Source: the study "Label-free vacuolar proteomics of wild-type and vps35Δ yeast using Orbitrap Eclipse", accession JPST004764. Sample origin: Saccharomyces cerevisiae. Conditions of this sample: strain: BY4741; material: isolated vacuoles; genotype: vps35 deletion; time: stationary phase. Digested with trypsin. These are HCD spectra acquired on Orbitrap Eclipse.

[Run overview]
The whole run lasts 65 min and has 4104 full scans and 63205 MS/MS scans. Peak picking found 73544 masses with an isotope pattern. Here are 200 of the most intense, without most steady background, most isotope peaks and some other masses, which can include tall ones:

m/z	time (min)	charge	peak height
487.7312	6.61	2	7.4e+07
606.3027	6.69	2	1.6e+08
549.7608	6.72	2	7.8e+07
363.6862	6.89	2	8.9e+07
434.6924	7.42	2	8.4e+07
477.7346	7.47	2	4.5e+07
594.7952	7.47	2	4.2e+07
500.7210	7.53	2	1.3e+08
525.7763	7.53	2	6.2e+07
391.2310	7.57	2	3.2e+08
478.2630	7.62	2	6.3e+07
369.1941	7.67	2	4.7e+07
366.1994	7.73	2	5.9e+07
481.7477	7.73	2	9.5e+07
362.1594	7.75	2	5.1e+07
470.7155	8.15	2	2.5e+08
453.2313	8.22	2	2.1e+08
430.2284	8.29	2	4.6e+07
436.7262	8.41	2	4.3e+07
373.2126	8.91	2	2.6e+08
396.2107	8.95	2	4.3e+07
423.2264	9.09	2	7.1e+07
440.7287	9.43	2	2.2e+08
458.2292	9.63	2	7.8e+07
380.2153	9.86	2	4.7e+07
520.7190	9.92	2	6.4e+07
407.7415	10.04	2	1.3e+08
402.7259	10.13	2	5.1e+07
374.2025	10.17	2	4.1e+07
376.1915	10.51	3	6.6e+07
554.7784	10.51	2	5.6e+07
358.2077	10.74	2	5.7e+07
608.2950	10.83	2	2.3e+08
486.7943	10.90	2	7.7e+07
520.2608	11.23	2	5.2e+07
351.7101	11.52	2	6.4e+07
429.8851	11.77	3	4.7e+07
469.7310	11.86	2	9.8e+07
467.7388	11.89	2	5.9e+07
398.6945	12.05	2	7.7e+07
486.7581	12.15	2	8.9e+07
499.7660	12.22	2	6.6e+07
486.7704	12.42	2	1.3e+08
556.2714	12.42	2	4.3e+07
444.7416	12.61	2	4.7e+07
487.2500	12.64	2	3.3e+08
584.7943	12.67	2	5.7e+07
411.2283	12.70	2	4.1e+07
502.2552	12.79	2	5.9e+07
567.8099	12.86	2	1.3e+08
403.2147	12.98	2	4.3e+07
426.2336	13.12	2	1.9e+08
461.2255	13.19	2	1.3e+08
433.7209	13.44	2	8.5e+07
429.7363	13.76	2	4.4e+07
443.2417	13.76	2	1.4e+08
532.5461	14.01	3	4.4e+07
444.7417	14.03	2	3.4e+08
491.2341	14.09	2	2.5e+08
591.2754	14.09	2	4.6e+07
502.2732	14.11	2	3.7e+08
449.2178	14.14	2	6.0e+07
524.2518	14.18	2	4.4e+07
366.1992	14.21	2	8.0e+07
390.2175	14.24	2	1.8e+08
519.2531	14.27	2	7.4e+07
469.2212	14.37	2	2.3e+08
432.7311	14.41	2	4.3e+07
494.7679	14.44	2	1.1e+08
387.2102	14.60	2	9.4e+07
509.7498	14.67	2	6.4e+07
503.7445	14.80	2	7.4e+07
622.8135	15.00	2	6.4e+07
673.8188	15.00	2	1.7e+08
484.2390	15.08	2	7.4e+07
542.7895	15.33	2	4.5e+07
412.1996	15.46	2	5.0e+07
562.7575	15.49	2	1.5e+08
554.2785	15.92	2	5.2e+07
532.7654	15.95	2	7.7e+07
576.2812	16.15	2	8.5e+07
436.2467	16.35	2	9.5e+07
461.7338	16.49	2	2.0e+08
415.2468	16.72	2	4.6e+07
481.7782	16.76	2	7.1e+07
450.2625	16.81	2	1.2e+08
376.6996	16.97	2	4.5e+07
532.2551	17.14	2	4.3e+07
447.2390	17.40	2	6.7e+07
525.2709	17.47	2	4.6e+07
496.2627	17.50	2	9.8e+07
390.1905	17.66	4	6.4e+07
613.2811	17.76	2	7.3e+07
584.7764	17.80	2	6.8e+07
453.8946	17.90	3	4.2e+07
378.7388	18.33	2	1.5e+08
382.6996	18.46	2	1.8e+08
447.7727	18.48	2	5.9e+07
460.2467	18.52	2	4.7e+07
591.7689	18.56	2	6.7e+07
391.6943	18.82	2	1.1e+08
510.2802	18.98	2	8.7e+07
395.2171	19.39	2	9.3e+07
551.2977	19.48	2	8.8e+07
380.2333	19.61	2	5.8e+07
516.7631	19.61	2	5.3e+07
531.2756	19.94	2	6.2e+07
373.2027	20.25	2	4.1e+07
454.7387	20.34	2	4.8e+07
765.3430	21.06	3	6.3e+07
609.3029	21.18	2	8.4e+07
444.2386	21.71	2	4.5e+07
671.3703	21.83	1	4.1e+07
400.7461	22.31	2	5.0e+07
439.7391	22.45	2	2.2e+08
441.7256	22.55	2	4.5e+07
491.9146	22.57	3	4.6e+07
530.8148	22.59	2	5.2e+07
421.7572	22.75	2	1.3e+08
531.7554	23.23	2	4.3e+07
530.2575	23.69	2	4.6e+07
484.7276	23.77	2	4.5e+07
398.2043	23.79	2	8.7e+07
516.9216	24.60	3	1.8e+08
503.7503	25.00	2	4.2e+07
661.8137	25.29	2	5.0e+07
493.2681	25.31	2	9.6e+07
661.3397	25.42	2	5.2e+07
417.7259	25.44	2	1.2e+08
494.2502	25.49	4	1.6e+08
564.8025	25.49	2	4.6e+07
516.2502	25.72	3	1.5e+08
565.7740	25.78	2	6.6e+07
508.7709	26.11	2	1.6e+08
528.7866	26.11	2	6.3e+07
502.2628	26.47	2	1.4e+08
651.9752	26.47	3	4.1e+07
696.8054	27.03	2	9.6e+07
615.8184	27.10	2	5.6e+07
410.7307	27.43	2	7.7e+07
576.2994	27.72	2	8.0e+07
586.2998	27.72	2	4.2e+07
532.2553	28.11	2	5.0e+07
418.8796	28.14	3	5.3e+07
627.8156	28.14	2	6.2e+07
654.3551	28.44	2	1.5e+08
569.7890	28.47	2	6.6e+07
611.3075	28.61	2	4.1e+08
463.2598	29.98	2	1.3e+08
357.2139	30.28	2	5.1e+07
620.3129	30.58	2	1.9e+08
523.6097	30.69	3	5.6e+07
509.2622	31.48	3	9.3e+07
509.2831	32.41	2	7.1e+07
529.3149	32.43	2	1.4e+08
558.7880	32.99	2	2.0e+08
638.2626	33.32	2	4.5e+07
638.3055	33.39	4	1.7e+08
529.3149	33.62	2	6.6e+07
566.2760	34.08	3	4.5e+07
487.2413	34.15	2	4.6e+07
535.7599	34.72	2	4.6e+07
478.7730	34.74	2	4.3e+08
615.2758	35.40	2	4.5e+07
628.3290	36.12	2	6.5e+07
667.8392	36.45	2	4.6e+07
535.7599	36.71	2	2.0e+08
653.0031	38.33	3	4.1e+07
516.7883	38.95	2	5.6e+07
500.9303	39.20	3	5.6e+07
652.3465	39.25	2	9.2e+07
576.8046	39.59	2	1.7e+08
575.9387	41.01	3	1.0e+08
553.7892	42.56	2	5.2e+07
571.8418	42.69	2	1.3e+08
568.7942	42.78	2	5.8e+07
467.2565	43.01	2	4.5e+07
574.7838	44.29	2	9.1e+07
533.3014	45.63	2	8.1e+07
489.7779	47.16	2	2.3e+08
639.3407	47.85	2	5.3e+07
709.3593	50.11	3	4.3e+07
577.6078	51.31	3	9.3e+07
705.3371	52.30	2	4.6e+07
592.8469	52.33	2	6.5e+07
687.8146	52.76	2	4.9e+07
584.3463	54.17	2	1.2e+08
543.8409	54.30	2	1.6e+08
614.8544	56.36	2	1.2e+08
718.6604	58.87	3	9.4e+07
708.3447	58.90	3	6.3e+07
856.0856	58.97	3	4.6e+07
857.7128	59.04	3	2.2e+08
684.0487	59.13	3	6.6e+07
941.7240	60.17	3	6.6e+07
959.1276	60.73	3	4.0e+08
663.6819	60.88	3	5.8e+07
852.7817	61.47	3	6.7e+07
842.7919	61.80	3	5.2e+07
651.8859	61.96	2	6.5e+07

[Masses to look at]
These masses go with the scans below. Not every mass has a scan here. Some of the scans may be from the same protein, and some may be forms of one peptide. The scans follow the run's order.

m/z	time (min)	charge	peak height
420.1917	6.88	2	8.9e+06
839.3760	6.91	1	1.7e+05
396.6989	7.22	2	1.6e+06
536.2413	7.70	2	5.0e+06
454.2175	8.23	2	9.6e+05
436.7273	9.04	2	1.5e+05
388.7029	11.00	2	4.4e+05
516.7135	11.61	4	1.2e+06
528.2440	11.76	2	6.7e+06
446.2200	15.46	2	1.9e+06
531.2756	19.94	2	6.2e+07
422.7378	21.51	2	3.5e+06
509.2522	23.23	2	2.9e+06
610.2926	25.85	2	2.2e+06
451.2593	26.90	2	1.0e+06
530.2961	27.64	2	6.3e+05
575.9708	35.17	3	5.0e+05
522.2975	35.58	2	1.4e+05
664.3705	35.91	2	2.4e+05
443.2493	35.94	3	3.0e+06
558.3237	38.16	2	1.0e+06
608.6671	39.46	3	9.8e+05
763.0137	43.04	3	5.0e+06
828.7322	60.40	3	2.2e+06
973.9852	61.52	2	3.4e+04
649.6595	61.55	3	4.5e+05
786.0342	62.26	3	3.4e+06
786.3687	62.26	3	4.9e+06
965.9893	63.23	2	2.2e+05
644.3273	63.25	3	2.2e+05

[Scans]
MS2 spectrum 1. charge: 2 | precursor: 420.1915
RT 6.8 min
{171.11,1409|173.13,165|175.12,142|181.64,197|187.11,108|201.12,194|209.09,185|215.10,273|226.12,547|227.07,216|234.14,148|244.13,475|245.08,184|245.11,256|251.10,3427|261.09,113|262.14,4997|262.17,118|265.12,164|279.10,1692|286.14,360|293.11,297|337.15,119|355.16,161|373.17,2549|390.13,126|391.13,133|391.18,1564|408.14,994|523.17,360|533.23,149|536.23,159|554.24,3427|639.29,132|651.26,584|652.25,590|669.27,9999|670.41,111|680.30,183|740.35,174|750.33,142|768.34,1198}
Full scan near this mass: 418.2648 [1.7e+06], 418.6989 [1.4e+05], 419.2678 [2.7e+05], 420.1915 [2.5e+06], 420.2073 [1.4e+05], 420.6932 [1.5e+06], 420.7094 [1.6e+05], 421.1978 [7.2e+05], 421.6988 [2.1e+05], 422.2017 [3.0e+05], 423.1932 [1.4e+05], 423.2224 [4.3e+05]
Fragment assignments: b2+ = 171.11; int VD-CO = 187.11; int VD = 215.10; int ED-H2O = 227.07; y2-H2O+ = 244.13; int ED = 245.08; y2-NH3+ = 245.11; int DY-CO = 251.10; y2+ = 262.14; int YE-CO = 265.12; int DY = 279.10; b3+ = 286.14; int YE = 293.11; y3-H2O+ = 373.17; int DYE-H2O = 390.13; y3+ = 391.18; int DYE = 408.14; int DYED = 523.17; y4-H2O+ = 536.23; y4+ = 554.24; y5-H2O+ = 651.26; y5-NH3+ = 652.25; y5+ = 669.27; y6-H2O+ = 750.33; y6+ = 768.34
Peptide candidates: {"AVDYEDK": "confident, 99%"}
Protein: Vacuolar transporter chaperone complex subunit 4 (VTC4, P47075)

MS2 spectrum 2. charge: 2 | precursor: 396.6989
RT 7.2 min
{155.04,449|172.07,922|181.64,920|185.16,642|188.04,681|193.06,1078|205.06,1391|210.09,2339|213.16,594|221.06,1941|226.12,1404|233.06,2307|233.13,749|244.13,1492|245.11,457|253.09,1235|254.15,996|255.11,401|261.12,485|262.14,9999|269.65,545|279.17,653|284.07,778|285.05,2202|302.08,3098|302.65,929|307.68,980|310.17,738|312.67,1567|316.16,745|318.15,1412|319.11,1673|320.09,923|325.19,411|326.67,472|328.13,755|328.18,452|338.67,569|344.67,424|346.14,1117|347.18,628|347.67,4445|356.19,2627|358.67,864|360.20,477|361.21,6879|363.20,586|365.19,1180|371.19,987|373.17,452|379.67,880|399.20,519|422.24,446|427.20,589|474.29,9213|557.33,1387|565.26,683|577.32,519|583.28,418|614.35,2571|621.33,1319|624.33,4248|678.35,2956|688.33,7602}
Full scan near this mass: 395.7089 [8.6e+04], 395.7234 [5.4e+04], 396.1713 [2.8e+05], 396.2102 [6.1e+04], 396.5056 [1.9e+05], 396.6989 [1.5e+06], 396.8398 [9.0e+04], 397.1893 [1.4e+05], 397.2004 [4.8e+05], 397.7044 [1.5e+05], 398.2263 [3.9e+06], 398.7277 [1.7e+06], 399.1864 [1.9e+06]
Fragment assignments: b2-NH3+ = 155.04; b2+ = 172.07; y2-H2O+ = 244.13; y2-NH3+ = 245.11; b3-CH4SO+ = 255.11; y2+ = 262.14; b3-NH3+ = 302.08; y5-NH3++ = 302.65; int GM(+15.99)I = 318.15; b3+ = 319.11; int IVD = 328.18; int M(+15.99)IV = 360.20; y3+ = 361.21; y4+ = 474.29; y5-CH4SO+ = 557.33; y6-CH4SO+ = 614.35; y5+ = 621.33; y6+ = 678.35
Peptide candidates: {"NGM(+15.99)IVDK": "confident, 99%"}
Protein: Probable ATP-dependent permease (ADP1, P25371)

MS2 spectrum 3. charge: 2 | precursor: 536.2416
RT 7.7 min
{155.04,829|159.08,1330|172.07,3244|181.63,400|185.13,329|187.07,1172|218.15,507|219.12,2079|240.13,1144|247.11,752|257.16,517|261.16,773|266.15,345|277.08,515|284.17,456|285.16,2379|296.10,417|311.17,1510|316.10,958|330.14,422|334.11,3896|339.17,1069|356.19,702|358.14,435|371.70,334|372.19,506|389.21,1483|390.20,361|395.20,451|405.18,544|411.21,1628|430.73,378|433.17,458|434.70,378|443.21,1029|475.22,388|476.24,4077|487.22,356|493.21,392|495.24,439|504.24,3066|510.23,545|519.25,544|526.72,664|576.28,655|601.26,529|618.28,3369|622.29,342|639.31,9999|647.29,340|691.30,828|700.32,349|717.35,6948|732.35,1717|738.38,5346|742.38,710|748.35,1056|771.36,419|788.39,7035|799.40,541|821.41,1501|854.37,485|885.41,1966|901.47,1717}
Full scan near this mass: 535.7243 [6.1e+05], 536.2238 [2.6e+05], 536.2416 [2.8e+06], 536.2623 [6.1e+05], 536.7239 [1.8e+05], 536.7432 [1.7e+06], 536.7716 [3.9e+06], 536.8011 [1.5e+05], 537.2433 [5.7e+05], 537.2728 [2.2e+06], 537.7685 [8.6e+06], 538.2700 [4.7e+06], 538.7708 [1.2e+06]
Fragment assignments: a2+ = 159.08; b2+ = 187.07; y2+ = 218.15; b3-H2O+ = 316.10; int SGNA = 330.14; b3+ = 334.11; y4-NH3+ = 372.19; y4+ = 389.21; a4+ = 405.18; y8-CH4SO++ = 411.21; b4+ = 433.17; y8-NH3++ = 434.70; y8++ = 443.21; y5+ = 476.24; parent-CH4SO++ = 504.24; y6+ = 639.31; y7+ = 738.38; y8-CH4SO+ = 821.41; y8+ = 885.41
Peptide candidates: {"GEM(+15.99)VYSGNAK": "confident, 99%"}
Protein: Probable ATP-dependent permease (ADP1, P25371)

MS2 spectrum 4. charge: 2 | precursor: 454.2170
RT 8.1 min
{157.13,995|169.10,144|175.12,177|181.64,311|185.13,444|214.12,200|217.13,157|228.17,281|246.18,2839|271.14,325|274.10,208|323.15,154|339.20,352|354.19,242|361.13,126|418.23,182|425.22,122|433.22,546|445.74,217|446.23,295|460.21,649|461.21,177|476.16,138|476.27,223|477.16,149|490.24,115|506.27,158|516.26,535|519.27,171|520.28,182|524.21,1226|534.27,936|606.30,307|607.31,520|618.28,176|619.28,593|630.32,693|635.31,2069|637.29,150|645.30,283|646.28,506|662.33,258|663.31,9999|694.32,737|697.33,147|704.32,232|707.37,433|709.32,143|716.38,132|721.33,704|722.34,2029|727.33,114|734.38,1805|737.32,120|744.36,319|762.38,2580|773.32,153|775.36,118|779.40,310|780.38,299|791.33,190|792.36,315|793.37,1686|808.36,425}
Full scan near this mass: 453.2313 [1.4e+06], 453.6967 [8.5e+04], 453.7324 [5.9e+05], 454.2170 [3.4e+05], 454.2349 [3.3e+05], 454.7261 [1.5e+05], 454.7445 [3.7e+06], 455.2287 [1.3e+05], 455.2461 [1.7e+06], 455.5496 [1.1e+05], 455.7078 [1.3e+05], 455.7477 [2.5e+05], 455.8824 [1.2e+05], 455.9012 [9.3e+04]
Fragment assignments: y1+ = 175.12; b2+ = 214.12; b3+ = 271.14; y4-CH4SO+ = 460.21; y4+ = 524.21; y5-H2O+ = 619.28; y6-CH4SO+ = 630.32; y5+ = 637.29; y6+ = 694.32; y7-CH4SO+ = 744.36; y7-NH3+ = 791.33; y7+ = 808.36
Peptide candidates: {"VNGISM(+15.99)DR": "probable, 90%"}
Protein: Probable ATP-dependent permease (ADP1, P25371)
Likely also present: RFETEVK (2+), giving y2+ = 246.18; b3+ = 433.22; y4+ = 476.27; b4+ = 534.27; b5+ = 663.31; b6+ = 762.38

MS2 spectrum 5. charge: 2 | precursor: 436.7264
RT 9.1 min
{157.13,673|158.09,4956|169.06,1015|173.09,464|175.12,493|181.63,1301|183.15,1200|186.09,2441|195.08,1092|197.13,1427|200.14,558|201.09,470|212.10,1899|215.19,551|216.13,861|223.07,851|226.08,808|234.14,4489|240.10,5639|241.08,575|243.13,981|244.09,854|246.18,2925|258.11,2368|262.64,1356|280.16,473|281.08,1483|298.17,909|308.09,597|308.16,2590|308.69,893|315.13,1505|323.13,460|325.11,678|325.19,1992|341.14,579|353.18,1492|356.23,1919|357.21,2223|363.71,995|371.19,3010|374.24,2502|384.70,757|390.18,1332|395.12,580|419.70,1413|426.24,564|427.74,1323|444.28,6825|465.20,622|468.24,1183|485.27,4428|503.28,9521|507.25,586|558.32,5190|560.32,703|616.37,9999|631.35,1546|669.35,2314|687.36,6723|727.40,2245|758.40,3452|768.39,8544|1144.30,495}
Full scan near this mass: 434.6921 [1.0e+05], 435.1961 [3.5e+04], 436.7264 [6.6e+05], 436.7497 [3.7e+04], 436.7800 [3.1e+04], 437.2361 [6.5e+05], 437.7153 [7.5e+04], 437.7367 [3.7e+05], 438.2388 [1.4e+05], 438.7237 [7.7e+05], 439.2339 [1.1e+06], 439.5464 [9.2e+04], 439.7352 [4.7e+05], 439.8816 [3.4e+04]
Fragment assignments: a2+ = 158.09; b2-NH3+ = 169.06; b2+ = 186.09; y2-H2O+ = 216.13; y2+ = 234.14; int PIS-H2O = 280.16; int PIS = 298.17; b3+ = 315.13; int ENP-H2O = 323.13; int NPI = 325.19; int ENP = 341.14; y7-NH3++ = 371.19; y4+ = 444.28; y5+ = 558.32; y6-H2O+ = 669.35; y6+ = 687.36; y7+ = 758.40
Peptide candidates: {"NAENPISK": "confident, 99%"}
Protein: Vacuolar transporter chaperone complex subunit 4 (VTC4, P47075)

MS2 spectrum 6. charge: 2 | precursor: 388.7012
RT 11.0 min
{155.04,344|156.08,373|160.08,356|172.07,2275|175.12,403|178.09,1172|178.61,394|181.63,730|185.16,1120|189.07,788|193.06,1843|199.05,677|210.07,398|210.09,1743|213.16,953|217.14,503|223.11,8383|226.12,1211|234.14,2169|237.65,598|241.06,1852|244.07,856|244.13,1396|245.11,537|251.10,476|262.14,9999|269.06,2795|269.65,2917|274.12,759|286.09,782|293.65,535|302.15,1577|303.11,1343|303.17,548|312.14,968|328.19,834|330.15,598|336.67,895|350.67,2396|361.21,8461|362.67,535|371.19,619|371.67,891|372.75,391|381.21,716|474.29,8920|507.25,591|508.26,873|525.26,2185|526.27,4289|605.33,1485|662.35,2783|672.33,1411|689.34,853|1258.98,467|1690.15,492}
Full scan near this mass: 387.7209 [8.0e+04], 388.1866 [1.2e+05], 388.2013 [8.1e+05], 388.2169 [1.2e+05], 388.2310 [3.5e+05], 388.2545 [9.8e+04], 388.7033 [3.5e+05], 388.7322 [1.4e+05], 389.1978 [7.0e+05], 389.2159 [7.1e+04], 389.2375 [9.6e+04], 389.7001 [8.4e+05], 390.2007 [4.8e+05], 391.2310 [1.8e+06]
Relative to scan 2, this peptide measures about 16.00 Da lighter. Shared peaks include that scan's b2+, y2+, y3+ and y4+. Moved by the same mass: scan 2's b3+ to 303.11, y5+ to 605.33, y6+ to 662.35.
Fragment assignments: b2-NH3+ = 155.04; b2+ = 172.07; int IV-CO = 185.16; int GM = 189.07; int IV = 213.16; y4++ = 237.65; y2-H2O+ = 244.13; y2-NH3+ = 245.11; y2+ = 262.14; b3-NH3+ = 286.09; int GMI = 302.15; b3+ = 303.11; y5++ = 303.17; int IVD = 328.19; y3+ = 361.21; y4+ = 474.29; y5+ = 605.33; y6+ = 662.35
Peptide candidates: {"NGMIVDK": "confident, 99%"}
Protein: Probable ATP-dependent permease (ADP1, P25371)

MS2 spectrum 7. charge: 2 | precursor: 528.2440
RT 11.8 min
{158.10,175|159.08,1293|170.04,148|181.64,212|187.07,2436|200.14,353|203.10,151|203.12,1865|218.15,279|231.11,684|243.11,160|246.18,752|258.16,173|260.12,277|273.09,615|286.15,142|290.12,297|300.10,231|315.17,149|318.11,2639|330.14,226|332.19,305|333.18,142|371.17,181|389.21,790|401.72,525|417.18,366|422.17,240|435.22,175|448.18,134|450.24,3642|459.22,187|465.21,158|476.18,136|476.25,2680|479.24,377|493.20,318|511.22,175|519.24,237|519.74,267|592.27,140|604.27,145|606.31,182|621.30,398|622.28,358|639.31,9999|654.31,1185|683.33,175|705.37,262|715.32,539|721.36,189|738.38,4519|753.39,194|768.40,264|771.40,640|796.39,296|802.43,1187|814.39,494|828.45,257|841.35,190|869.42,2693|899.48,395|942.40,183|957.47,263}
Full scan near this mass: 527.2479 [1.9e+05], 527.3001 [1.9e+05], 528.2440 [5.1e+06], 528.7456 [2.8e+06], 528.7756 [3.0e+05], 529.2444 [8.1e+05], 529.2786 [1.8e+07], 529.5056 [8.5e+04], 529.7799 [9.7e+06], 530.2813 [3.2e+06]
Against scan 3, the neutral mass is about 16.00 Da lighter. The peaks in common include scan 3's b2+, y2+, y4+, y5+, y6+ and y7+. Shifted by that mass, divided by the ion's charge: scan 3's b3+ to 318.11, b4+ to 417.18, y8+ to 869.42, y8++ to 435.22.
Fragment assignments: a2+ = 159.08; b2+ = 187.07; y2-H2O+ = 200.14; int MV-CO = 203.12; y2+ = 218.15; int MV = 231.11; int GNA = 243.11; a3+ = 290.12; b3-H2O+ = 300.10; y3-NH3+ = 315.17; b3+ = 318.11; int SGNA = 330.14; y3+ = 332.19; y4+ = 389.21; b4+ = 417.18; int YSGN = 422.17; y8++ = 435.22; y5-NH3+ = 459.22; y5+ = 476.25; y6-H2O+ = 621.30; y6-NH3+ = 622.28; y6+ = 639.31; y7+ = 738.38; y8+ = 869.42
Peptide candidates: {"GEMVYSGNAK": "confident, 99%"}
Protein: Probable ATP-dependent permease (ADP1, P25371)

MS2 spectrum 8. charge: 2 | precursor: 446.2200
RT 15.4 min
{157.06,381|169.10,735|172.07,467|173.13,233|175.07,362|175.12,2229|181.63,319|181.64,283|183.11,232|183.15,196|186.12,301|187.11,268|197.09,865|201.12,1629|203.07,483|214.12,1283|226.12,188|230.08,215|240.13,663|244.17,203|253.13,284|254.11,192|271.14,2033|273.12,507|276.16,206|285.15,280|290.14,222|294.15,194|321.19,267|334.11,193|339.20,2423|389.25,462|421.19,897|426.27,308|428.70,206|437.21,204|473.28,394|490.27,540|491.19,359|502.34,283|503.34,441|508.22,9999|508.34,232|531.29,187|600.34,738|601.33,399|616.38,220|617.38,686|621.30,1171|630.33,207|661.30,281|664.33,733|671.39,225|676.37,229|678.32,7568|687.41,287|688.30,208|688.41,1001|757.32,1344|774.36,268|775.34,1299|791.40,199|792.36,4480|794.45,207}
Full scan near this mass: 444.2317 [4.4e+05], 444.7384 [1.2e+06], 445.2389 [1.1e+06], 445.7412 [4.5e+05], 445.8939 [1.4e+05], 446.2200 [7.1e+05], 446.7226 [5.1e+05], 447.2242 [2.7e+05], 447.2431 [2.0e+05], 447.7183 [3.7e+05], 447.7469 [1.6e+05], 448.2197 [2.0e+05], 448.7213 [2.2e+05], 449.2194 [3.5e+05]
Relative to scan 4, the neutral mass is about 15.99 Da lighter. Shared peaks include scan 4's b2+, b3+ and y1+. Shifted by that mass: that scan's y4+ to 508.22, y5+ to 621.30, y6+ to 678.32, y7+ to 792.36.
Fragment assignments: int NG = 172.07; int IS-CO = 173.13; y1+ = 175.12; int IS-H2O = 183.11; a2+ = 186.12; b2-NH3+ = 197.09; int IS = 201.12; b2+ = 214.12; b3-H2O+ = 253.13; b3-NH3+ = 254.11; b3+ = 271.14; y2-NH3+ = 273.12; int NGI = 285.15; y2+ = 290.14; int SMD = 334.11; y3+ = 421.19; parent-H2O++ = 437.21; y4-NH3+ = 491.19; y4+ = 508.22; y5+ = 621.30; y6+ = 678.32; y7-NH3+ = 775.34; y7+ = 792.36
Peptide candidates: {"VNGISMDR": "confident, 99%"}
Protein: Probable ATP-dependent permease (ADP1, P25371)

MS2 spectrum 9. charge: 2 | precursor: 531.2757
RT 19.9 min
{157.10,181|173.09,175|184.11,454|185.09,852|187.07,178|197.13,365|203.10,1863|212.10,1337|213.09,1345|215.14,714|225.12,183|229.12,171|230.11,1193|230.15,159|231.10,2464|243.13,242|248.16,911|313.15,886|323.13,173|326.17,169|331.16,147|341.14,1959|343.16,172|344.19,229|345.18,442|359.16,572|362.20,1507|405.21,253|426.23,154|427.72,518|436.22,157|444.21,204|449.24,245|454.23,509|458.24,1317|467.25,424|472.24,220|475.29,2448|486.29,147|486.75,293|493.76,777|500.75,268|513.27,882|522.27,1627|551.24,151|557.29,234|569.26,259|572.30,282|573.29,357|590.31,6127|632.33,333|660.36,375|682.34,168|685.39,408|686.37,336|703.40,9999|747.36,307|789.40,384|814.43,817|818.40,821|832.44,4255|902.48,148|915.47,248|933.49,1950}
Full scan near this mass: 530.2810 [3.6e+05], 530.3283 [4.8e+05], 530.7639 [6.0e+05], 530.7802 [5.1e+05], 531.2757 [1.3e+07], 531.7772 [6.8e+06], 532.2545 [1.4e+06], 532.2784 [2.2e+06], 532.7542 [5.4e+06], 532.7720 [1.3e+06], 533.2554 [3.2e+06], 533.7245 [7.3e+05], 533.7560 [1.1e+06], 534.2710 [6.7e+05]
Fragment assignments: int AT = 173.09; int TE-CO = 203.10; b3-H2O+ = 212.10; int TE-H2O = 213.09; int EI-CO = 215.14; int EI-H2O = 225.12; int ID = 229.12; b3+ = 230.11; y2-H2O+ = 230.15; int TE = 231.10; int EI = 243.13; y2+ = 248.16; a4+ = 331.16; b4-H2O+ = 341.14; int DLN = 343.16; y3-NH3+ = 345.18; b4+ = 359.16; y3+ = 362.20; int DLNT = 444.21; b5-H2O+ = 454.23; y8-H2O++ = 458.24; y8++ = 467.25; b5+ = 472.24; y4+ = 475.29; y9-H2O++ = 493.76; parent-H2O++ = 522.27; b6-H2O+ = 569.26; y5-H2O+ = 572.30; y5-NH3+ = 573.29; y5+ = 590.31; b7-H2O+ = 682.34; y6-H2O+ = 685.39; y6-NH3+ = 686.37; y6+ = 703.40; y7-H2O+ = 814.43; y7+ = 832.44; y8-H2O+ = 915.47; y8+ = 933.49
Peptide candidates: {"GATEIDLNTK": "confident, 99%"}
Protein: Probable ATP-dependent permease (ADP1, P25371)
Likely also present: SALESSPLEK (2+), giving y4+ = 486.29; y6+ = 660.36; y7+ = 789.40; y8+ = 902.48

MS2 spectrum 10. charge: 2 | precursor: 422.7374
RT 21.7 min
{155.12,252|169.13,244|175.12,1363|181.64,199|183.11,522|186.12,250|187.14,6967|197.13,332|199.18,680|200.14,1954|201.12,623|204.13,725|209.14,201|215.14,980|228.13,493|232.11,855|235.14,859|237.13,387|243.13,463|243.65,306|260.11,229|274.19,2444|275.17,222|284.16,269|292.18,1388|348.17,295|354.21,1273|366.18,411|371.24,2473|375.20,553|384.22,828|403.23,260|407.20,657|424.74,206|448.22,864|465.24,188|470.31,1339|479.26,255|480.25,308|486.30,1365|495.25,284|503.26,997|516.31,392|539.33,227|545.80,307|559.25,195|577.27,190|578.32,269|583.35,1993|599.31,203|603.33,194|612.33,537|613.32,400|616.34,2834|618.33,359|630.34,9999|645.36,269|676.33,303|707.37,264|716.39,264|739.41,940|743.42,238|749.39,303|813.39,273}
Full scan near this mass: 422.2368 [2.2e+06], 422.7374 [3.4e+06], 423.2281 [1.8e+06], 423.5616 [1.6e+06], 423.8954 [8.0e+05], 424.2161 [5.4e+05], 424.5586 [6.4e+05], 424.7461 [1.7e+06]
Fragment assignments: y1+ = 175.12; a2+ = 187.14; b2-H2O+ = 197.13; b2+ = 215.14; int C(+57.02)V-CO = 232.11; int C(+57.02)V = 260.11; y2+ = 274.19; y3-NH3+ = 354.21; y3+ = 371.24; y4+ = 470.31; y5+ = 630.34; y6+ = 743.42
Peptide candidates: {"TIC(+57.02)VPVR": "confident, 99%"}
Protein: Vacuolar transporter chaperone complex subunit 4 (VTC4, P47075)

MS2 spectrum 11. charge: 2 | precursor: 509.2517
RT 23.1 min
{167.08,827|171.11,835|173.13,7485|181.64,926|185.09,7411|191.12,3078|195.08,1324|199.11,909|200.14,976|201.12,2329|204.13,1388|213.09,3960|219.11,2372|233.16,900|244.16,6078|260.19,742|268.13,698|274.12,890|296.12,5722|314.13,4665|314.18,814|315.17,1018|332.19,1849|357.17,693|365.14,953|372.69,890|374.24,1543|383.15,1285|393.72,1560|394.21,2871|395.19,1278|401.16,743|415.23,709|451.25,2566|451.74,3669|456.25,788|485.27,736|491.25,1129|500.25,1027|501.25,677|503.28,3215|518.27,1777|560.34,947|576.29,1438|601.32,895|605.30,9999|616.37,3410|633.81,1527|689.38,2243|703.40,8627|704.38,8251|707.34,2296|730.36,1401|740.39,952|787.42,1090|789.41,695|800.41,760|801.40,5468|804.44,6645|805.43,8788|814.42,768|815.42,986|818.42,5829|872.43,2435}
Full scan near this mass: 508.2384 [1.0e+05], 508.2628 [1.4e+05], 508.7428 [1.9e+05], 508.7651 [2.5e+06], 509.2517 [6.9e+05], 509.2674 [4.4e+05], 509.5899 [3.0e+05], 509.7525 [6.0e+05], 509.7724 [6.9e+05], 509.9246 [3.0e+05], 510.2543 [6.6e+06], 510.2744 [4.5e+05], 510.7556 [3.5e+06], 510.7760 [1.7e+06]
Fragment assignments: int PT-CO = 171.11; int TV-CO = 173.13; a2+ = 185.09; b2-H2O+ = 195.08; int PT = 199.11; int TV = 201.12; y2+ = 204.13; b2+ = 213.09; int SW = 274.12; b3-H2O+ = 296.12; b3+ = 314.13; y3-H2O+ = 314.18; y3-NH3+ = 315.17; y3+ = 332.19; y7-H2O++ = 394.21; b4-H2O+ = 395.19; parent-H2O++ = 500.25; y4-NH3+ = 501.25; y4+ = 518.27; y5+ = 605.30
Peptide candidates: {"DPTVSWQGK": "confident, 99%"}
Protein: Probable ATP-dependent permease (ADP1, P25371)
Likely also present: DPTSIENIK (2+), giving y2+ = 260.19; y3+ = 374.24; b4+ = 401.16; y4+ = 503.28; y5+ = 616.37; y6+ = 703.40; y7+ = 804.44

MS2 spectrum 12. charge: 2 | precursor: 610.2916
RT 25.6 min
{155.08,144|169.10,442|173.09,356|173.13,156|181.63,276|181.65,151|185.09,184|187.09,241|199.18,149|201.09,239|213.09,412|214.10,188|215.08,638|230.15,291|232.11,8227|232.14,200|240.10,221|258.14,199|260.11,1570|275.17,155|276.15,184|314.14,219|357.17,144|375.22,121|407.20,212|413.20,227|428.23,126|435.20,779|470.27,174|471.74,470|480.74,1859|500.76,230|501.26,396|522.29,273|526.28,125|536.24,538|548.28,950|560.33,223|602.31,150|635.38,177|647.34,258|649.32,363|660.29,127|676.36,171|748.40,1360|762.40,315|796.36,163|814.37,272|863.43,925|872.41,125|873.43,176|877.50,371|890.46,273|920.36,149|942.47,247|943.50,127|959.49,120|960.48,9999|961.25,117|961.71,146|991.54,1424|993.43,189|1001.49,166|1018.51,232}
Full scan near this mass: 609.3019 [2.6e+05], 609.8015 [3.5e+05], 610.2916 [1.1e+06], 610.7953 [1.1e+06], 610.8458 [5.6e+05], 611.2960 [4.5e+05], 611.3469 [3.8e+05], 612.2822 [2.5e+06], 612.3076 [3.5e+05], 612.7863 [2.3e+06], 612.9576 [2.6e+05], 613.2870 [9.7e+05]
Fragment assignments: int PD-CO = 185.09; int PD = 213.09; a2+ = 232.11; y3-NH3+ = 258.14; b2+ = 260.11; y3+ = 275.17; int PDT = 314.14; int VPDT = 413.20; y4+ = 435.20; y9-H2O++ = 471.74; y9++ = 480.74; y5+ = 548.28; y7+ = 748.40; y8+ = 863.43; y9-H2O+ = 942.47; y9+ = 960.48
Peptide candidates: {"C(+57.02)VPDTVLC(+57.02)GAK": "confident, 99%"}
Protein: Probable ATP-dependent permease (ADP1, P25371)

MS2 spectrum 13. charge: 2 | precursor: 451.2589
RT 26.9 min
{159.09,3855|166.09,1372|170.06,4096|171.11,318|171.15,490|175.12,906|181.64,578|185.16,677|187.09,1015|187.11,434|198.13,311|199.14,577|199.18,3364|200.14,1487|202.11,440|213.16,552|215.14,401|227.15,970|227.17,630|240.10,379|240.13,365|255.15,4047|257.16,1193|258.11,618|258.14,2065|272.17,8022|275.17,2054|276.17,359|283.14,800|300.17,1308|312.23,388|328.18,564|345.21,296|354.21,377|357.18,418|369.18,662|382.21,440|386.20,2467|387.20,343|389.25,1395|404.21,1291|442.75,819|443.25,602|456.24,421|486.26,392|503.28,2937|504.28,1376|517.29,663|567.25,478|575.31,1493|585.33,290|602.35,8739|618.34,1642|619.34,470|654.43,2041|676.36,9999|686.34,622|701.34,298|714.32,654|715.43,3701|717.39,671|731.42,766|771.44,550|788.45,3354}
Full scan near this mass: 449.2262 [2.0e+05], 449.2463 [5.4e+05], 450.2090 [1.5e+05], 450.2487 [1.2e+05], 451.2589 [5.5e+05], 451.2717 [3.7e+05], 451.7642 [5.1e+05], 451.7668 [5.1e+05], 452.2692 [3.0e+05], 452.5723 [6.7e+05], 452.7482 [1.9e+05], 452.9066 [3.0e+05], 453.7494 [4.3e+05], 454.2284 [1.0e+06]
Fragment assignments: W immonium = 159.09; y2-H2O+ = 257.16; y2-NH3+ = 258.14; a2+ = 272.17; y2+ = 275.17; b2+ = 300.17; int IVV = 312.23; int VVE = 328.18; int VEQ = 357.18; y3-H2O+ = 386.20; y3+ = 404.21; parent-NH3++ = 442.75; int VVEQ = 456.24; y4+ = 503.28; y5+ = 602.35; y6+ = 715.43
Peptide candidates: {"WIVVEQK": "confident, 99%"}
Protein: Probable ATP-dependent permease (ADP1, P25371)
Likely also present: LITADLTR (2+), giving y1+ = 175.12; b2+ = 227.17; y3+ = 389.25; y4+ = 504.28; y5+ = 575.31; y6+ = 676.36

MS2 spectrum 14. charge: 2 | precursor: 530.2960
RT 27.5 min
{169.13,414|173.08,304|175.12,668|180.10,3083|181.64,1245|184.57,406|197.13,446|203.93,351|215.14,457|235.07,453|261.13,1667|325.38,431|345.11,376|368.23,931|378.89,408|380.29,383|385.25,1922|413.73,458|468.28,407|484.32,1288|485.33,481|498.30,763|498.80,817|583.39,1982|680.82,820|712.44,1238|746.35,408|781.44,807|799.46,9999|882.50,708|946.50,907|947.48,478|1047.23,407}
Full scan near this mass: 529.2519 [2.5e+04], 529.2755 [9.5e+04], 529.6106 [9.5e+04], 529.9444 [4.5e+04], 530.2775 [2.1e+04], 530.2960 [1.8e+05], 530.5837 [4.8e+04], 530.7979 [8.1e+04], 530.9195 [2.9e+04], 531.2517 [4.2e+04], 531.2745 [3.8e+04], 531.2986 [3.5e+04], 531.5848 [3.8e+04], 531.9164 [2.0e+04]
Fragment assignments: y1+ = 175.12; b2-CH4SO+ = 197.13; int M(+15.99)S = 235.07; b2+ = 261.13; y3-NH3+ = 368.23; y3+ = 385.25; y4+ = 484.32; parent-CH4SO++ = 498.30; parent-CH4SO++ iso1 = 498.80; y5+ = 583.39; y6+ = 712.44; y7-H2O+ = 781.44; y7+ = 799.46; y8-CH4SO+ = 882.50; y8+ = 946.50
Peptide candidates: {"IM(+15.99)SEVVPLR": "confident, 99%"}
Protein: Probable ATP-dependent permease (ADP1, P25371)

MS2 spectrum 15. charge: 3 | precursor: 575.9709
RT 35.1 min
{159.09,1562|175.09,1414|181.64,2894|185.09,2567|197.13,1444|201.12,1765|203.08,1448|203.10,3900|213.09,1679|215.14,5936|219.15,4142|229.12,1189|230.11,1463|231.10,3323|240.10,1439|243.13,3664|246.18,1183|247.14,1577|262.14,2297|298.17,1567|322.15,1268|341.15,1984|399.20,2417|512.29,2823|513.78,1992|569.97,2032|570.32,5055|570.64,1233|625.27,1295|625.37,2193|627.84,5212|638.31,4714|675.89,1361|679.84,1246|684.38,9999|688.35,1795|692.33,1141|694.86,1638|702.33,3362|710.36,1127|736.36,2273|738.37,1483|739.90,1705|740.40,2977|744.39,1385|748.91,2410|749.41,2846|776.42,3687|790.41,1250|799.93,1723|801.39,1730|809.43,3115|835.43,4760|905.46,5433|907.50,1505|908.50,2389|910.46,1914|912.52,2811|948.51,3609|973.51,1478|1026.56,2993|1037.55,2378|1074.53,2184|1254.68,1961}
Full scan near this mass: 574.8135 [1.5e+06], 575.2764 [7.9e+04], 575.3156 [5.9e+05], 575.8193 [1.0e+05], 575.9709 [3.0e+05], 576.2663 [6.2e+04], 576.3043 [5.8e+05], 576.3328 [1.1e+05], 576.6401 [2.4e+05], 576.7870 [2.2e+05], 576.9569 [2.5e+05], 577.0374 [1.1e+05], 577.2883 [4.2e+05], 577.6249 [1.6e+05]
Compared with scan 9, this peptide measures about 664.35 Da heavier. Recurring here: that scan's b3+. Moved by the same mass: scan 9's y2+ to 912.52 (y7+ here), y3+ to 1026.56 (y8+ here), y5+ to 1254.68 (y10+ here).
Fragment assignments: b3+ = 230.11; y2+ = 262.14; b4-H2O+ = 341.15; y3+ = 399.20; y4+ = 512.29; y8++ = 513.78; parent-H2O+++ = 569.97; y5+ = 625.37; y10++ = 627.84; y11++ = 684.38; y12-H2O++ = 739.90; y12-NH3++ = 740.40; y12++ = 748.91; y12++ iso1 = 749.41; b14++ = 790.41; y7+ = 912.52; y8+ = 1026.56; y10+ = 1254.68
Peptide candidates: {"GATEIDLNTK(+58.01)LLHDK": "likely, 75%"}
Protein: Probable ATP-dependent permease (ADP1, P25371), if the peptide is right

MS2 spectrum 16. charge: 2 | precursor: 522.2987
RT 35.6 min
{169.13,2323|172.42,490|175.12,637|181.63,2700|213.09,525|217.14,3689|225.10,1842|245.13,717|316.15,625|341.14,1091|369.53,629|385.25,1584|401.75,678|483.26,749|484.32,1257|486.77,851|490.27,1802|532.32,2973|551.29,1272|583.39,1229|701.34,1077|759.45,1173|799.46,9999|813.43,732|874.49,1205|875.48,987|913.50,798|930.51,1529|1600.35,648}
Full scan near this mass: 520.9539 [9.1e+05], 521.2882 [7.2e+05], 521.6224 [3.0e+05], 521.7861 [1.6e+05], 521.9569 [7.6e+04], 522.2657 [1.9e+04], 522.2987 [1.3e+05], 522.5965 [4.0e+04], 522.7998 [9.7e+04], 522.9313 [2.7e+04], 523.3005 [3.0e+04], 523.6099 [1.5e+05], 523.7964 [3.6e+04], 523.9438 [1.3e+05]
Relative to scan 14, the neutral mass is about 15.99 Da lighter. The peaks in common include scan 14's y1+, y3+, y4+, y5+ and y7+. Moved by the same mass: that scan's b2+ to 245.13, y8+ to 930.51.
Fragment assignments: y1+ = 175.12; a2+ = 217.14; b2+ = 245.13; y3+ = 385.25; y4+ = 484.32; y5+ = 583.39; y7+ = 799.46; y8+ = 930.51
Peptide candidates: {"IMSEVVPLR": "confident, 99%"}
Protein: Probable ATP-dependent permease (ADP1, P25371)

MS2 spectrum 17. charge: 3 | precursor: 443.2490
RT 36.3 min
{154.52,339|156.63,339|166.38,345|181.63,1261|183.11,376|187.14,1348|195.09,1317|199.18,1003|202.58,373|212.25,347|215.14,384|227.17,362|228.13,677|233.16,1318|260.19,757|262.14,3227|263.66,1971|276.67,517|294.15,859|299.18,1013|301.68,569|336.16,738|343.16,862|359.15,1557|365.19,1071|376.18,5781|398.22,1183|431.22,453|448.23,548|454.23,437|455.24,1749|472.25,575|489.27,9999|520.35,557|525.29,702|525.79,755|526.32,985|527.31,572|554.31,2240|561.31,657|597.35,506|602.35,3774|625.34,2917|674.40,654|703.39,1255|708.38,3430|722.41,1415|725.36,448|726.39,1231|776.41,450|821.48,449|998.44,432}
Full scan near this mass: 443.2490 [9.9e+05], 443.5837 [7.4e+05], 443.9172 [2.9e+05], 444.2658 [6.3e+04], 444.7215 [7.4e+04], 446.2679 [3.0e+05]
Fragment assignments: int TL-CO = 187.14; int HG = 195.09; int LL-CO = 199.18; int TL = 215.14; int LL = 227.17; int LN = 228.13; a2+ = 233.16; y2+ = 262.14; int HGV = 294.15; y5++ = 301.68; int LND = 343.16; y3-NH3+ = 359.15; int HGVA = 365.19; y3+ = 376.18; b3+ = 398.22; b4+ = 455.24; y4+ = 489.27; b10-NH3++ = 525.29; b10-NH3++ iso1 = 525.79; a5+ = 526.32; b5+ = 554.31; y5+ = 602.35; b6+ = 625.34; y6+ = 703.39; b7-H2O+ = 708.38; b7+ = 726.39
Peptide candidates: {"FIHGVATLLNDK": "confident, 99%"}
Protein: Vacuolar transporter chaperone complex subunit 4 (VTC4, P47075)

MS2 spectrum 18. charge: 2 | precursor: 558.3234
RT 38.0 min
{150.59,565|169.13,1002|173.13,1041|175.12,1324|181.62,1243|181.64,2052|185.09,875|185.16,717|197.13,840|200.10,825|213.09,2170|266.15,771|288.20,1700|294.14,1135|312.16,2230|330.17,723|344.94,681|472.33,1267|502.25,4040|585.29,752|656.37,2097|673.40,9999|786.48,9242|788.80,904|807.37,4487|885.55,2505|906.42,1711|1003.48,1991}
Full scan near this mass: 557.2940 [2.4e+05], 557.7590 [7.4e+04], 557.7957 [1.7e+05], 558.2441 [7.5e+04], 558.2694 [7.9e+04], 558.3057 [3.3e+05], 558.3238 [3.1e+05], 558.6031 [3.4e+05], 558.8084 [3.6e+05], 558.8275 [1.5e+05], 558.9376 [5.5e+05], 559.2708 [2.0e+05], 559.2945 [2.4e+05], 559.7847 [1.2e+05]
Fragment assignments: y1+ = 175.12; b2-H2O+ = 213.09; y2+ = 288.20; b3-H2O+ = 312.16; b3+ = 330.17; y4+ = 472.33; y6-NH3+ = 656.37; y6+ = 673.40; y7+ = 786.48; y8+ = 885.55
Peptide candidates: {"ETVLNSALLR": "confident, 99%"}
Protein: Probable ATP-dependent permease (ADP1, P25371)

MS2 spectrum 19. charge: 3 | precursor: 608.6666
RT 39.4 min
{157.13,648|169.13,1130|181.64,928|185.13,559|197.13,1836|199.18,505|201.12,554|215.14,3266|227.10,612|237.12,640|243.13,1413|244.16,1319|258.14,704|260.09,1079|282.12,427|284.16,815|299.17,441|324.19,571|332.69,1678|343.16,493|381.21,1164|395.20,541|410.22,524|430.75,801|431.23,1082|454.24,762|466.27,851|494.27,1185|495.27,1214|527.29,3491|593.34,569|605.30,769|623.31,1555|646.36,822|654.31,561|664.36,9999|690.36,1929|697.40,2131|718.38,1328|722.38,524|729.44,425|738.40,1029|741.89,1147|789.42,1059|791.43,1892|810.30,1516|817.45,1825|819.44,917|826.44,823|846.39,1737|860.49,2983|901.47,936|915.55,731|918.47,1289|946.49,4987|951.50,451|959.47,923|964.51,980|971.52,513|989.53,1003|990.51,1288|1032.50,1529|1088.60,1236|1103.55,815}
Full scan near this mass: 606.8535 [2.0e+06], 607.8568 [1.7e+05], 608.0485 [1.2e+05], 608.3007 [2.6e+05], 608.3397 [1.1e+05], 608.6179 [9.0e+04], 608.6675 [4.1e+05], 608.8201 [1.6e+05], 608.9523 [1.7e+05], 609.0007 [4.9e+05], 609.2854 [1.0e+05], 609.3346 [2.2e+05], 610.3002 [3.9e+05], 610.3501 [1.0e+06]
Fragment assignments: int PV-CO = 169.13; int PV = 197.13; a2+ = 215.14; int EP = 227.10; b2+ = 243.13; int GSH = 282.12; y4++ = 284.16; b3-H2O+ = 324.19; y5++ = 332.69; y3+ = 381.21; int GSHL = 395.20; y7++ = 430.75; y8++ = 495.27; b6-H2O+ = 605.30; b6+ = 623.31; y5-H2O+ = 646.36; y5+ = 664.36; b7-H2O+ = 718.38; y13++ = 741.89; y14++ = 791.43; b8-H2O+ = 817.45; y7+ = 860.49; b9-H2O+ = 946.49; b9+ = 964.51; y8-H2O+ = 971.52; y8+ = 989.53; y9+ = 1088.60
Peptide candidates: {"ELVGSHLVEPVPK(+58.01)FSK": "likely, 70%"}
Protein: Vacuolar transporter chaperone complex subunit 4 (VTC4, P47075), if the peptide is right

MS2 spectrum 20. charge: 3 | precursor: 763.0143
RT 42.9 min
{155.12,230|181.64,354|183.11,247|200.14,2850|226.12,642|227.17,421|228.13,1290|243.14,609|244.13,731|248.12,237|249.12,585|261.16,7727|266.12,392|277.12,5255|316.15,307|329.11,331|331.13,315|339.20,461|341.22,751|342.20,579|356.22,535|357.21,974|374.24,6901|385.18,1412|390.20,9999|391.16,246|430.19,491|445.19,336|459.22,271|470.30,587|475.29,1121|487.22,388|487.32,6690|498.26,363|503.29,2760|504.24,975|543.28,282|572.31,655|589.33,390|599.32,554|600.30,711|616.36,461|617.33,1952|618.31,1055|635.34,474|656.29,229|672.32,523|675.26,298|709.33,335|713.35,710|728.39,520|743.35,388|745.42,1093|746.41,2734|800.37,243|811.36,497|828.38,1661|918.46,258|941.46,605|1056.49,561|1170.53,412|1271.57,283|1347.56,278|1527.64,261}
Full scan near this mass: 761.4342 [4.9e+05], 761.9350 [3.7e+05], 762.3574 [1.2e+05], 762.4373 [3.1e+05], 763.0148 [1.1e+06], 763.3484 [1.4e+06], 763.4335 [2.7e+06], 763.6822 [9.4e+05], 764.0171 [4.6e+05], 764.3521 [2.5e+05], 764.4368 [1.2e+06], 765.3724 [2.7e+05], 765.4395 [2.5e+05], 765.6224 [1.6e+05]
Fragment assignments: a2+ = 200.14; b2+ = 228.13; y2+ = 248.12; y3+ = 385.18; b4+ = 430.19; y4+ = 498.26; b5+ = 543.28; y5+ = 599.32; b6+ = 672.32; y6+ = 713.35; b7+ = 743.35; b8+ = 800.37; y7-NH3+ = 811.36; y7+ = 828.38; y8+ = 941.46; y9+ = 1056.49; y10+ = 1170.53; y11+ = 1271.57; y14-NH3+ = 1527.64
Peptide candidates: {"NISDLEAGTDTNDIDNTIHQT": "confident, 99%"}
Protein: Probable ATP-dependent permease (ADP1, P25371)

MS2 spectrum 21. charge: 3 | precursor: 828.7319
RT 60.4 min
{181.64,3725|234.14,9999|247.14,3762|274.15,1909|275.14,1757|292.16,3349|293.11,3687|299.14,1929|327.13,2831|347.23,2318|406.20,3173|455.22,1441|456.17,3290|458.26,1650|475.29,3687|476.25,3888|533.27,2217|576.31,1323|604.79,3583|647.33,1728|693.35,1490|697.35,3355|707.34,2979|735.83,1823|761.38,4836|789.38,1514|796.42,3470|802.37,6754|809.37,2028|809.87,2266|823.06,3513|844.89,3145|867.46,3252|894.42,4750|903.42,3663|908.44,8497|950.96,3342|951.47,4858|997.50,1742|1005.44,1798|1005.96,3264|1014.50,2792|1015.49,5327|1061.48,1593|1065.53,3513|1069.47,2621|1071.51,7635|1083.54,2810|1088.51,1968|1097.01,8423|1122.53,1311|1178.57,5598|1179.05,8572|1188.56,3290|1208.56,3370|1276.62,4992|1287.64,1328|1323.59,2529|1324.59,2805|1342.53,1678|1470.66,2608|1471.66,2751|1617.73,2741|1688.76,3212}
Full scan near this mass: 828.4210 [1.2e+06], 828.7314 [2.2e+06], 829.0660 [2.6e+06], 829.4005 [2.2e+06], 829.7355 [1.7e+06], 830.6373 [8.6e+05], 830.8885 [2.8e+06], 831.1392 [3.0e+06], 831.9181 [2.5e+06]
Fragment assignments: y2+ = 234.14; b2-H2O+ = 274.15; b2-NH3+ = 275.14; b2+ = 292.16; int YE = 293.11; int YY-CO = 299.14; int YY = 327.13; y3+ = 347.23; int YEI = 406.20; b3+ = 455.22; int YYE = 456.17; y4-NH3+ = 458.26; y4+ = 475.29; y10++ = 604.79; y6+ = 647.33; b5+ = 697.35; b11++ = 707.34; y12++ = 735.83; y7+ = 761.38; b6+ = 796.42; y13++ = 809.37; y13++ iso1 = 809.87; parent-NH3+++ = 823.06; y14++ = 844.89; b7+ = 867.46; y15++ = 894.42; y8+ = 908.44; y16++ = 950.96; y16++ iso1 = 951.47; b8-NH3+ = 997.50; y17++ = 1015.49; b17++ = 1069.47; y9+ = 1071.51; y18-NH3++ = 1088.51; y18++ = 1097.01; y10+ = 1208.56; b10+ = 1276.62; y11+ = 1323.59; y11+ iso1 = 1324.59; y12+ = 1470.66; y12+ iso1 = 1471.66; y13+ = 1617.73; y14+ = 1688.76
Peptide candidates: {"KYYEIVAFFDHYFNGDQISK": "confident, 99%"}
Protein: Vacuolar transporter chaperone complex subunit 4 (VTC4, P47075)

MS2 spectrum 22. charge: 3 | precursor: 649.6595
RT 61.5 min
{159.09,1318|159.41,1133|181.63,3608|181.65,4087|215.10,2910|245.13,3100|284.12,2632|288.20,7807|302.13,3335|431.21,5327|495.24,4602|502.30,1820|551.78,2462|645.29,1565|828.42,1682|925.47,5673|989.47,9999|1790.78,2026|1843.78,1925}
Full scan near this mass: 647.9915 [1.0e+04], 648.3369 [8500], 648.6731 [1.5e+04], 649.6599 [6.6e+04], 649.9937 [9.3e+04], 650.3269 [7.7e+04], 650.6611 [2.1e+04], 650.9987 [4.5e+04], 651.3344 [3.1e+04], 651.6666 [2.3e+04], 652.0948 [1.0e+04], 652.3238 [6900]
Fragment assignments: W immonium = 159.09; b2+ = 215.10; int PF = 245.13; b3-H2O+ = 284.12; y2+ = 288.20; b3+ = 302.13; int PFW = 431.21; y8++ = 495.24; y4+ = 502.30; y9++ = 551.78; y7-CH4SO+ = 828.42; y8-CH4SO+ = 925.47; y8+ = 989.47
Peptide candidates: {"VDSIPFWLPQM(+15.99)DVDIR": "probable, 90%"}
Protein: Vacuolar transporter chaperone complex subunit 4 (VTC4, P47075)

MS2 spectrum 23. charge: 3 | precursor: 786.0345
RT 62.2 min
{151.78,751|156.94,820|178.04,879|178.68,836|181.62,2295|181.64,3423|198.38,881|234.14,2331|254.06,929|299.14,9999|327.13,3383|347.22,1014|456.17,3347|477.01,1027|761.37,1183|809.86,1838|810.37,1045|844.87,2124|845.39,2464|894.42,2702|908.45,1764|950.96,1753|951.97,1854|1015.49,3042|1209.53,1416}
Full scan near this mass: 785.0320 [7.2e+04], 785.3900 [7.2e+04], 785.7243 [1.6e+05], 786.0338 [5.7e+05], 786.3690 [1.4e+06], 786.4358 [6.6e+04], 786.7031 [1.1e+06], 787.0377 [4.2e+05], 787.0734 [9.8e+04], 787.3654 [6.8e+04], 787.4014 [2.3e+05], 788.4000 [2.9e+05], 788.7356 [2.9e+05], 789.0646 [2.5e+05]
Compared with scan 21, this peptide measures about 128.09 Da lighter. Recurring here: scan 21's y2+, y7+, y8+, y15++, y16++ and y17++. Moved by the same mass: that scan's b3+ to 327.13 (b2+ here).
Fragment assignments: y2+ = 234.14; a2+ = 299.14; b2+ = 327.13; b3+ = 456.17; y7+ = 761.37; y15++ = 894.42; y8+ = 908.45; y16++ = 950.96; y17++ = 1015.49
Peptide candidates: {"YYEIVAFFDHYFNGDQISK": "probable, 90%"}
Protein: Vacuolar transporter chaperone complex subunit 4 (VTC4, P47075)

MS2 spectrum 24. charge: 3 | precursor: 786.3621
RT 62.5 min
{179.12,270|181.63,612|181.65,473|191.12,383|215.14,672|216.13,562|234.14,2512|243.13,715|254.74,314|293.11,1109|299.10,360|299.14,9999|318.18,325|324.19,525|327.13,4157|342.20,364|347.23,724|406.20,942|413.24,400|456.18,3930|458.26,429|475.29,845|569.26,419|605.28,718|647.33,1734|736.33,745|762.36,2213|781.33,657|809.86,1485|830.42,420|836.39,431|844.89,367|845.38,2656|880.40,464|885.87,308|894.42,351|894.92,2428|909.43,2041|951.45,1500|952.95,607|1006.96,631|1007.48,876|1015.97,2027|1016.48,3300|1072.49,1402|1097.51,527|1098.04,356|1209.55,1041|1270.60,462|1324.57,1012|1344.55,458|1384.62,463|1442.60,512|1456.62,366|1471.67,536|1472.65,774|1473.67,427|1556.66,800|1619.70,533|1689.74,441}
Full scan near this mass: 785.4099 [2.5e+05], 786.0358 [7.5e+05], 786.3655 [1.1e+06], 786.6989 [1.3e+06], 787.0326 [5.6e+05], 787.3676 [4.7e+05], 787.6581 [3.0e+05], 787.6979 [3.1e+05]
Relative to scan 23, this peptide measures about 0.98 Da heavier. Recurring here: that scan's b2+, b3+ and y2+. Shifted by that mass, divided by the ion's charge: that scan's y7+ to 762.36, y8+ to 909.43, y15++ to 894.92, y16++ to 951.45, y17++ to 1015.97.
Fragment assignments: int EI-CO = 215.14; y2-H2O+ = 216.13; y2+ = 234.14; int EI = 243.13; int YE = 293.11; a2+ = 299.14; int VAF = 318.18; int EIV-H2O = 324.19; b2+ = 327.13; int EIV = 342.20; y3+ = 347.23; int YEI = 406.20; int EIVA = 413.24; b3+ = 456.18; y4-NH3+ = 458.26; y4+ = 475.29; b4+ = 569.26; y10++ = 605.28; y6+ = 647.33; y12++ = 736.33; y7+ = 762.36; y13++ = 809.86; y14-H2O++ = 836.39; y14++ = 845.38; y15++ = 894.92; y8+ = 909.43; y16++ = 951.45; y17-H2O++ = 1006.96; y17-NH3++ = 1007.48; y17++ = 1015.97; y17++ iso1 = 1016.48; y9+ = 1072.49; y18++ = 1097.51; y10+ = 1209.55; y11+ = 1324.57; y12+ = 1471.67; y14+ = 1689.74
Peptide candidates: {"YYEIVAFFDHYFN(+0.98)GDQISK": "confident, 99%"}
Protein: Vacuolar transporter chaperone complex subunit 4 (VTC4, P47075)

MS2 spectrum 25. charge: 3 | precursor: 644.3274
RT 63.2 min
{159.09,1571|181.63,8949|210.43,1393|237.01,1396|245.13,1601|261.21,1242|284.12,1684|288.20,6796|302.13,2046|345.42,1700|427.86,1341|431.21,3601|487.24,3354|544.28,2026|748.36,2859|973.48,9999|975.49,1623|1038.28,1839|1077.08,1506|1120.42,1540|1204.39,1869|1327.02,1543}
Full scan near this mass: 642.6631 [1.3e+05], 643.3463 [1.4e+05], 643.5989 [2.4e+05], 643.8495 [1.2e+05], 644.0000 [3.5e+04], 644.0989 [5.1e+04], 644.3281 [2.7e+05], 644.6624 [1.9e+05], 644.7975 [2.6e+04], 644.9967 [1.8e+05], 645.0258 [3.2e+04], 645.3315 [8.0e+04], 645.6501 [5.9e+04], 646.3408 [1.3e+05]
Compared with scan 22, the neutral mass is about 16.00 Da lighter. The peaks in common include scan 22's b3+ and y2+. Shifted by that mass, divided by the ion's charge: scan 22's y8+ to 973.48, y8++ to 487.24.
Fragment assignments: W immonium = 159.09; int PF = 245.13; b3-H2O+ = 284.12; y2+ = 288.20; b3+ = 302.13; int PFW = 431.21; y8++ = 487.24; y6+ = 748.36; y8+ = 973.48
Peptide candidates: {"VDSIPFWLPQMDVDIR": "probable, 90%"}
Protein: Vacuolar transporter chaperone complex subunit 4 (VTC4, P47075)

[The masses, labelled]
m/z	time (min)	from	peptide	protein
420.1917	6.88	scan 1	AVDYEDK	VTC4
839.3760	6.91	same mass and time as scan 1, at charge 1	AVDYEDK	VTC4
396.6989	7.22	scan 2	NGM(+15.99)IVDK	ADP1
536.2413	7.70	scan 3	GEM(+15.99)VYSGNAK	ADP1
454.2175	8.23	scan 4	VNGISM(+15.99)DR	ADP1
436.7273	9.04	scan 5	NAENPISK	VTC4
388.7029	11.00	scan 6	NGMIVDK	ADP1
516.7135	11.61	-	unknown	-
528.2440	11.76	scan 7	GEMVYSGNAK	ADP1
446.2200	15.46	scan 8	VNGISMDR	ADP1
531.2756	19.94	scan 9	GATEIDLNTK	ADP1
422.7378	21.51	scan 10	TIC(+57.02)VPVR	VTC4
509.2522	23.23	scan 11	DPTVSWQGK	ADP1
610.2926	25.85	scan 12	C(+57.02)VPDTVLC(+57.02)GAK	ADP1
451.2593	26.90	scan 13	WIVVEQK	ADP1
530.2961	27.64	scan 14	IM(+15.99)SEVVPLR	ADP1
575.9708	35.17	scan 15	GATEIDLNTK(+58.01)LLHDK (uncertain)	ADP1, if the peptide is right
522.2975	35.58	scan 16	IMSEVVPLR	ADP1
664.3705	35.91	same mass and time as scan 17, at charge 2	FIHGVATLLNDK	VTC4
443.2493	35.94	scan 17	FIHGVATLLNDK	VTC4
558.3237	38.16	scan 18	ETVLNSALLR	ADP1
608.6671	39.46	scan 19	ELVGSHLVEPVPK(+58.01)FSK (uncertain)	VTC4, if the peptide is right
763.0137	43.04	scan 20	NISDLEAGTDTNDIDNTIHQT	ADP1
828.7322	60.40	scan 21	KYYEIVAFFDHYFNGDQISK	VTC4
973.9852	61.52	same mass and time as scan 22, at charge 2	VDSIPFWLPQM(+15.99)DVDIR	VTC4
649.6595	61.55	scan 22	VDSIPFWLPQM(+15.99)DVDIR	VTC4
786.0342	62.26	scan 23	YYEIVAFFDHYFNGDQISK	VTC4
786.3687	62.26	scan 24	YYEIVAFFDHYFN(+0.98)GDQISK	VTC4
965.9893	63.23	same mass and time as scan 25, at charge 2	VDSIPFWLPQMDVDIR	VTC4
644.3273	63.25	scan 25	VDSIPFWLPQMDVDIR	VTC4

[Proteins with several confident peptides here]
- Scans 1, 5, 10, 17, 21, 22, 23, 24 and 25: 7 peptides of Vacuolar transporter chaperone complex subunit 4 (VTC4, P47075). These scans cover residues 459-486, 567-594, 612-618 and 690-696 of its 721 residues. Scan 19 may belong here too.
- Scans 2, 3, 4, 6, 7, 8, 9, 11, 12, 13, 14, 16, 18 and 20: 10 peptides of Probable ATP-dependent permease (ADP1, P25371). These scans cover residues 153-159, 234-244, 316-324, 451-458, 482-491, 607-616, 657-677, 718-727, 874-882 and 1043-1049 of its 1049 residues. Scan 15 may belong here too.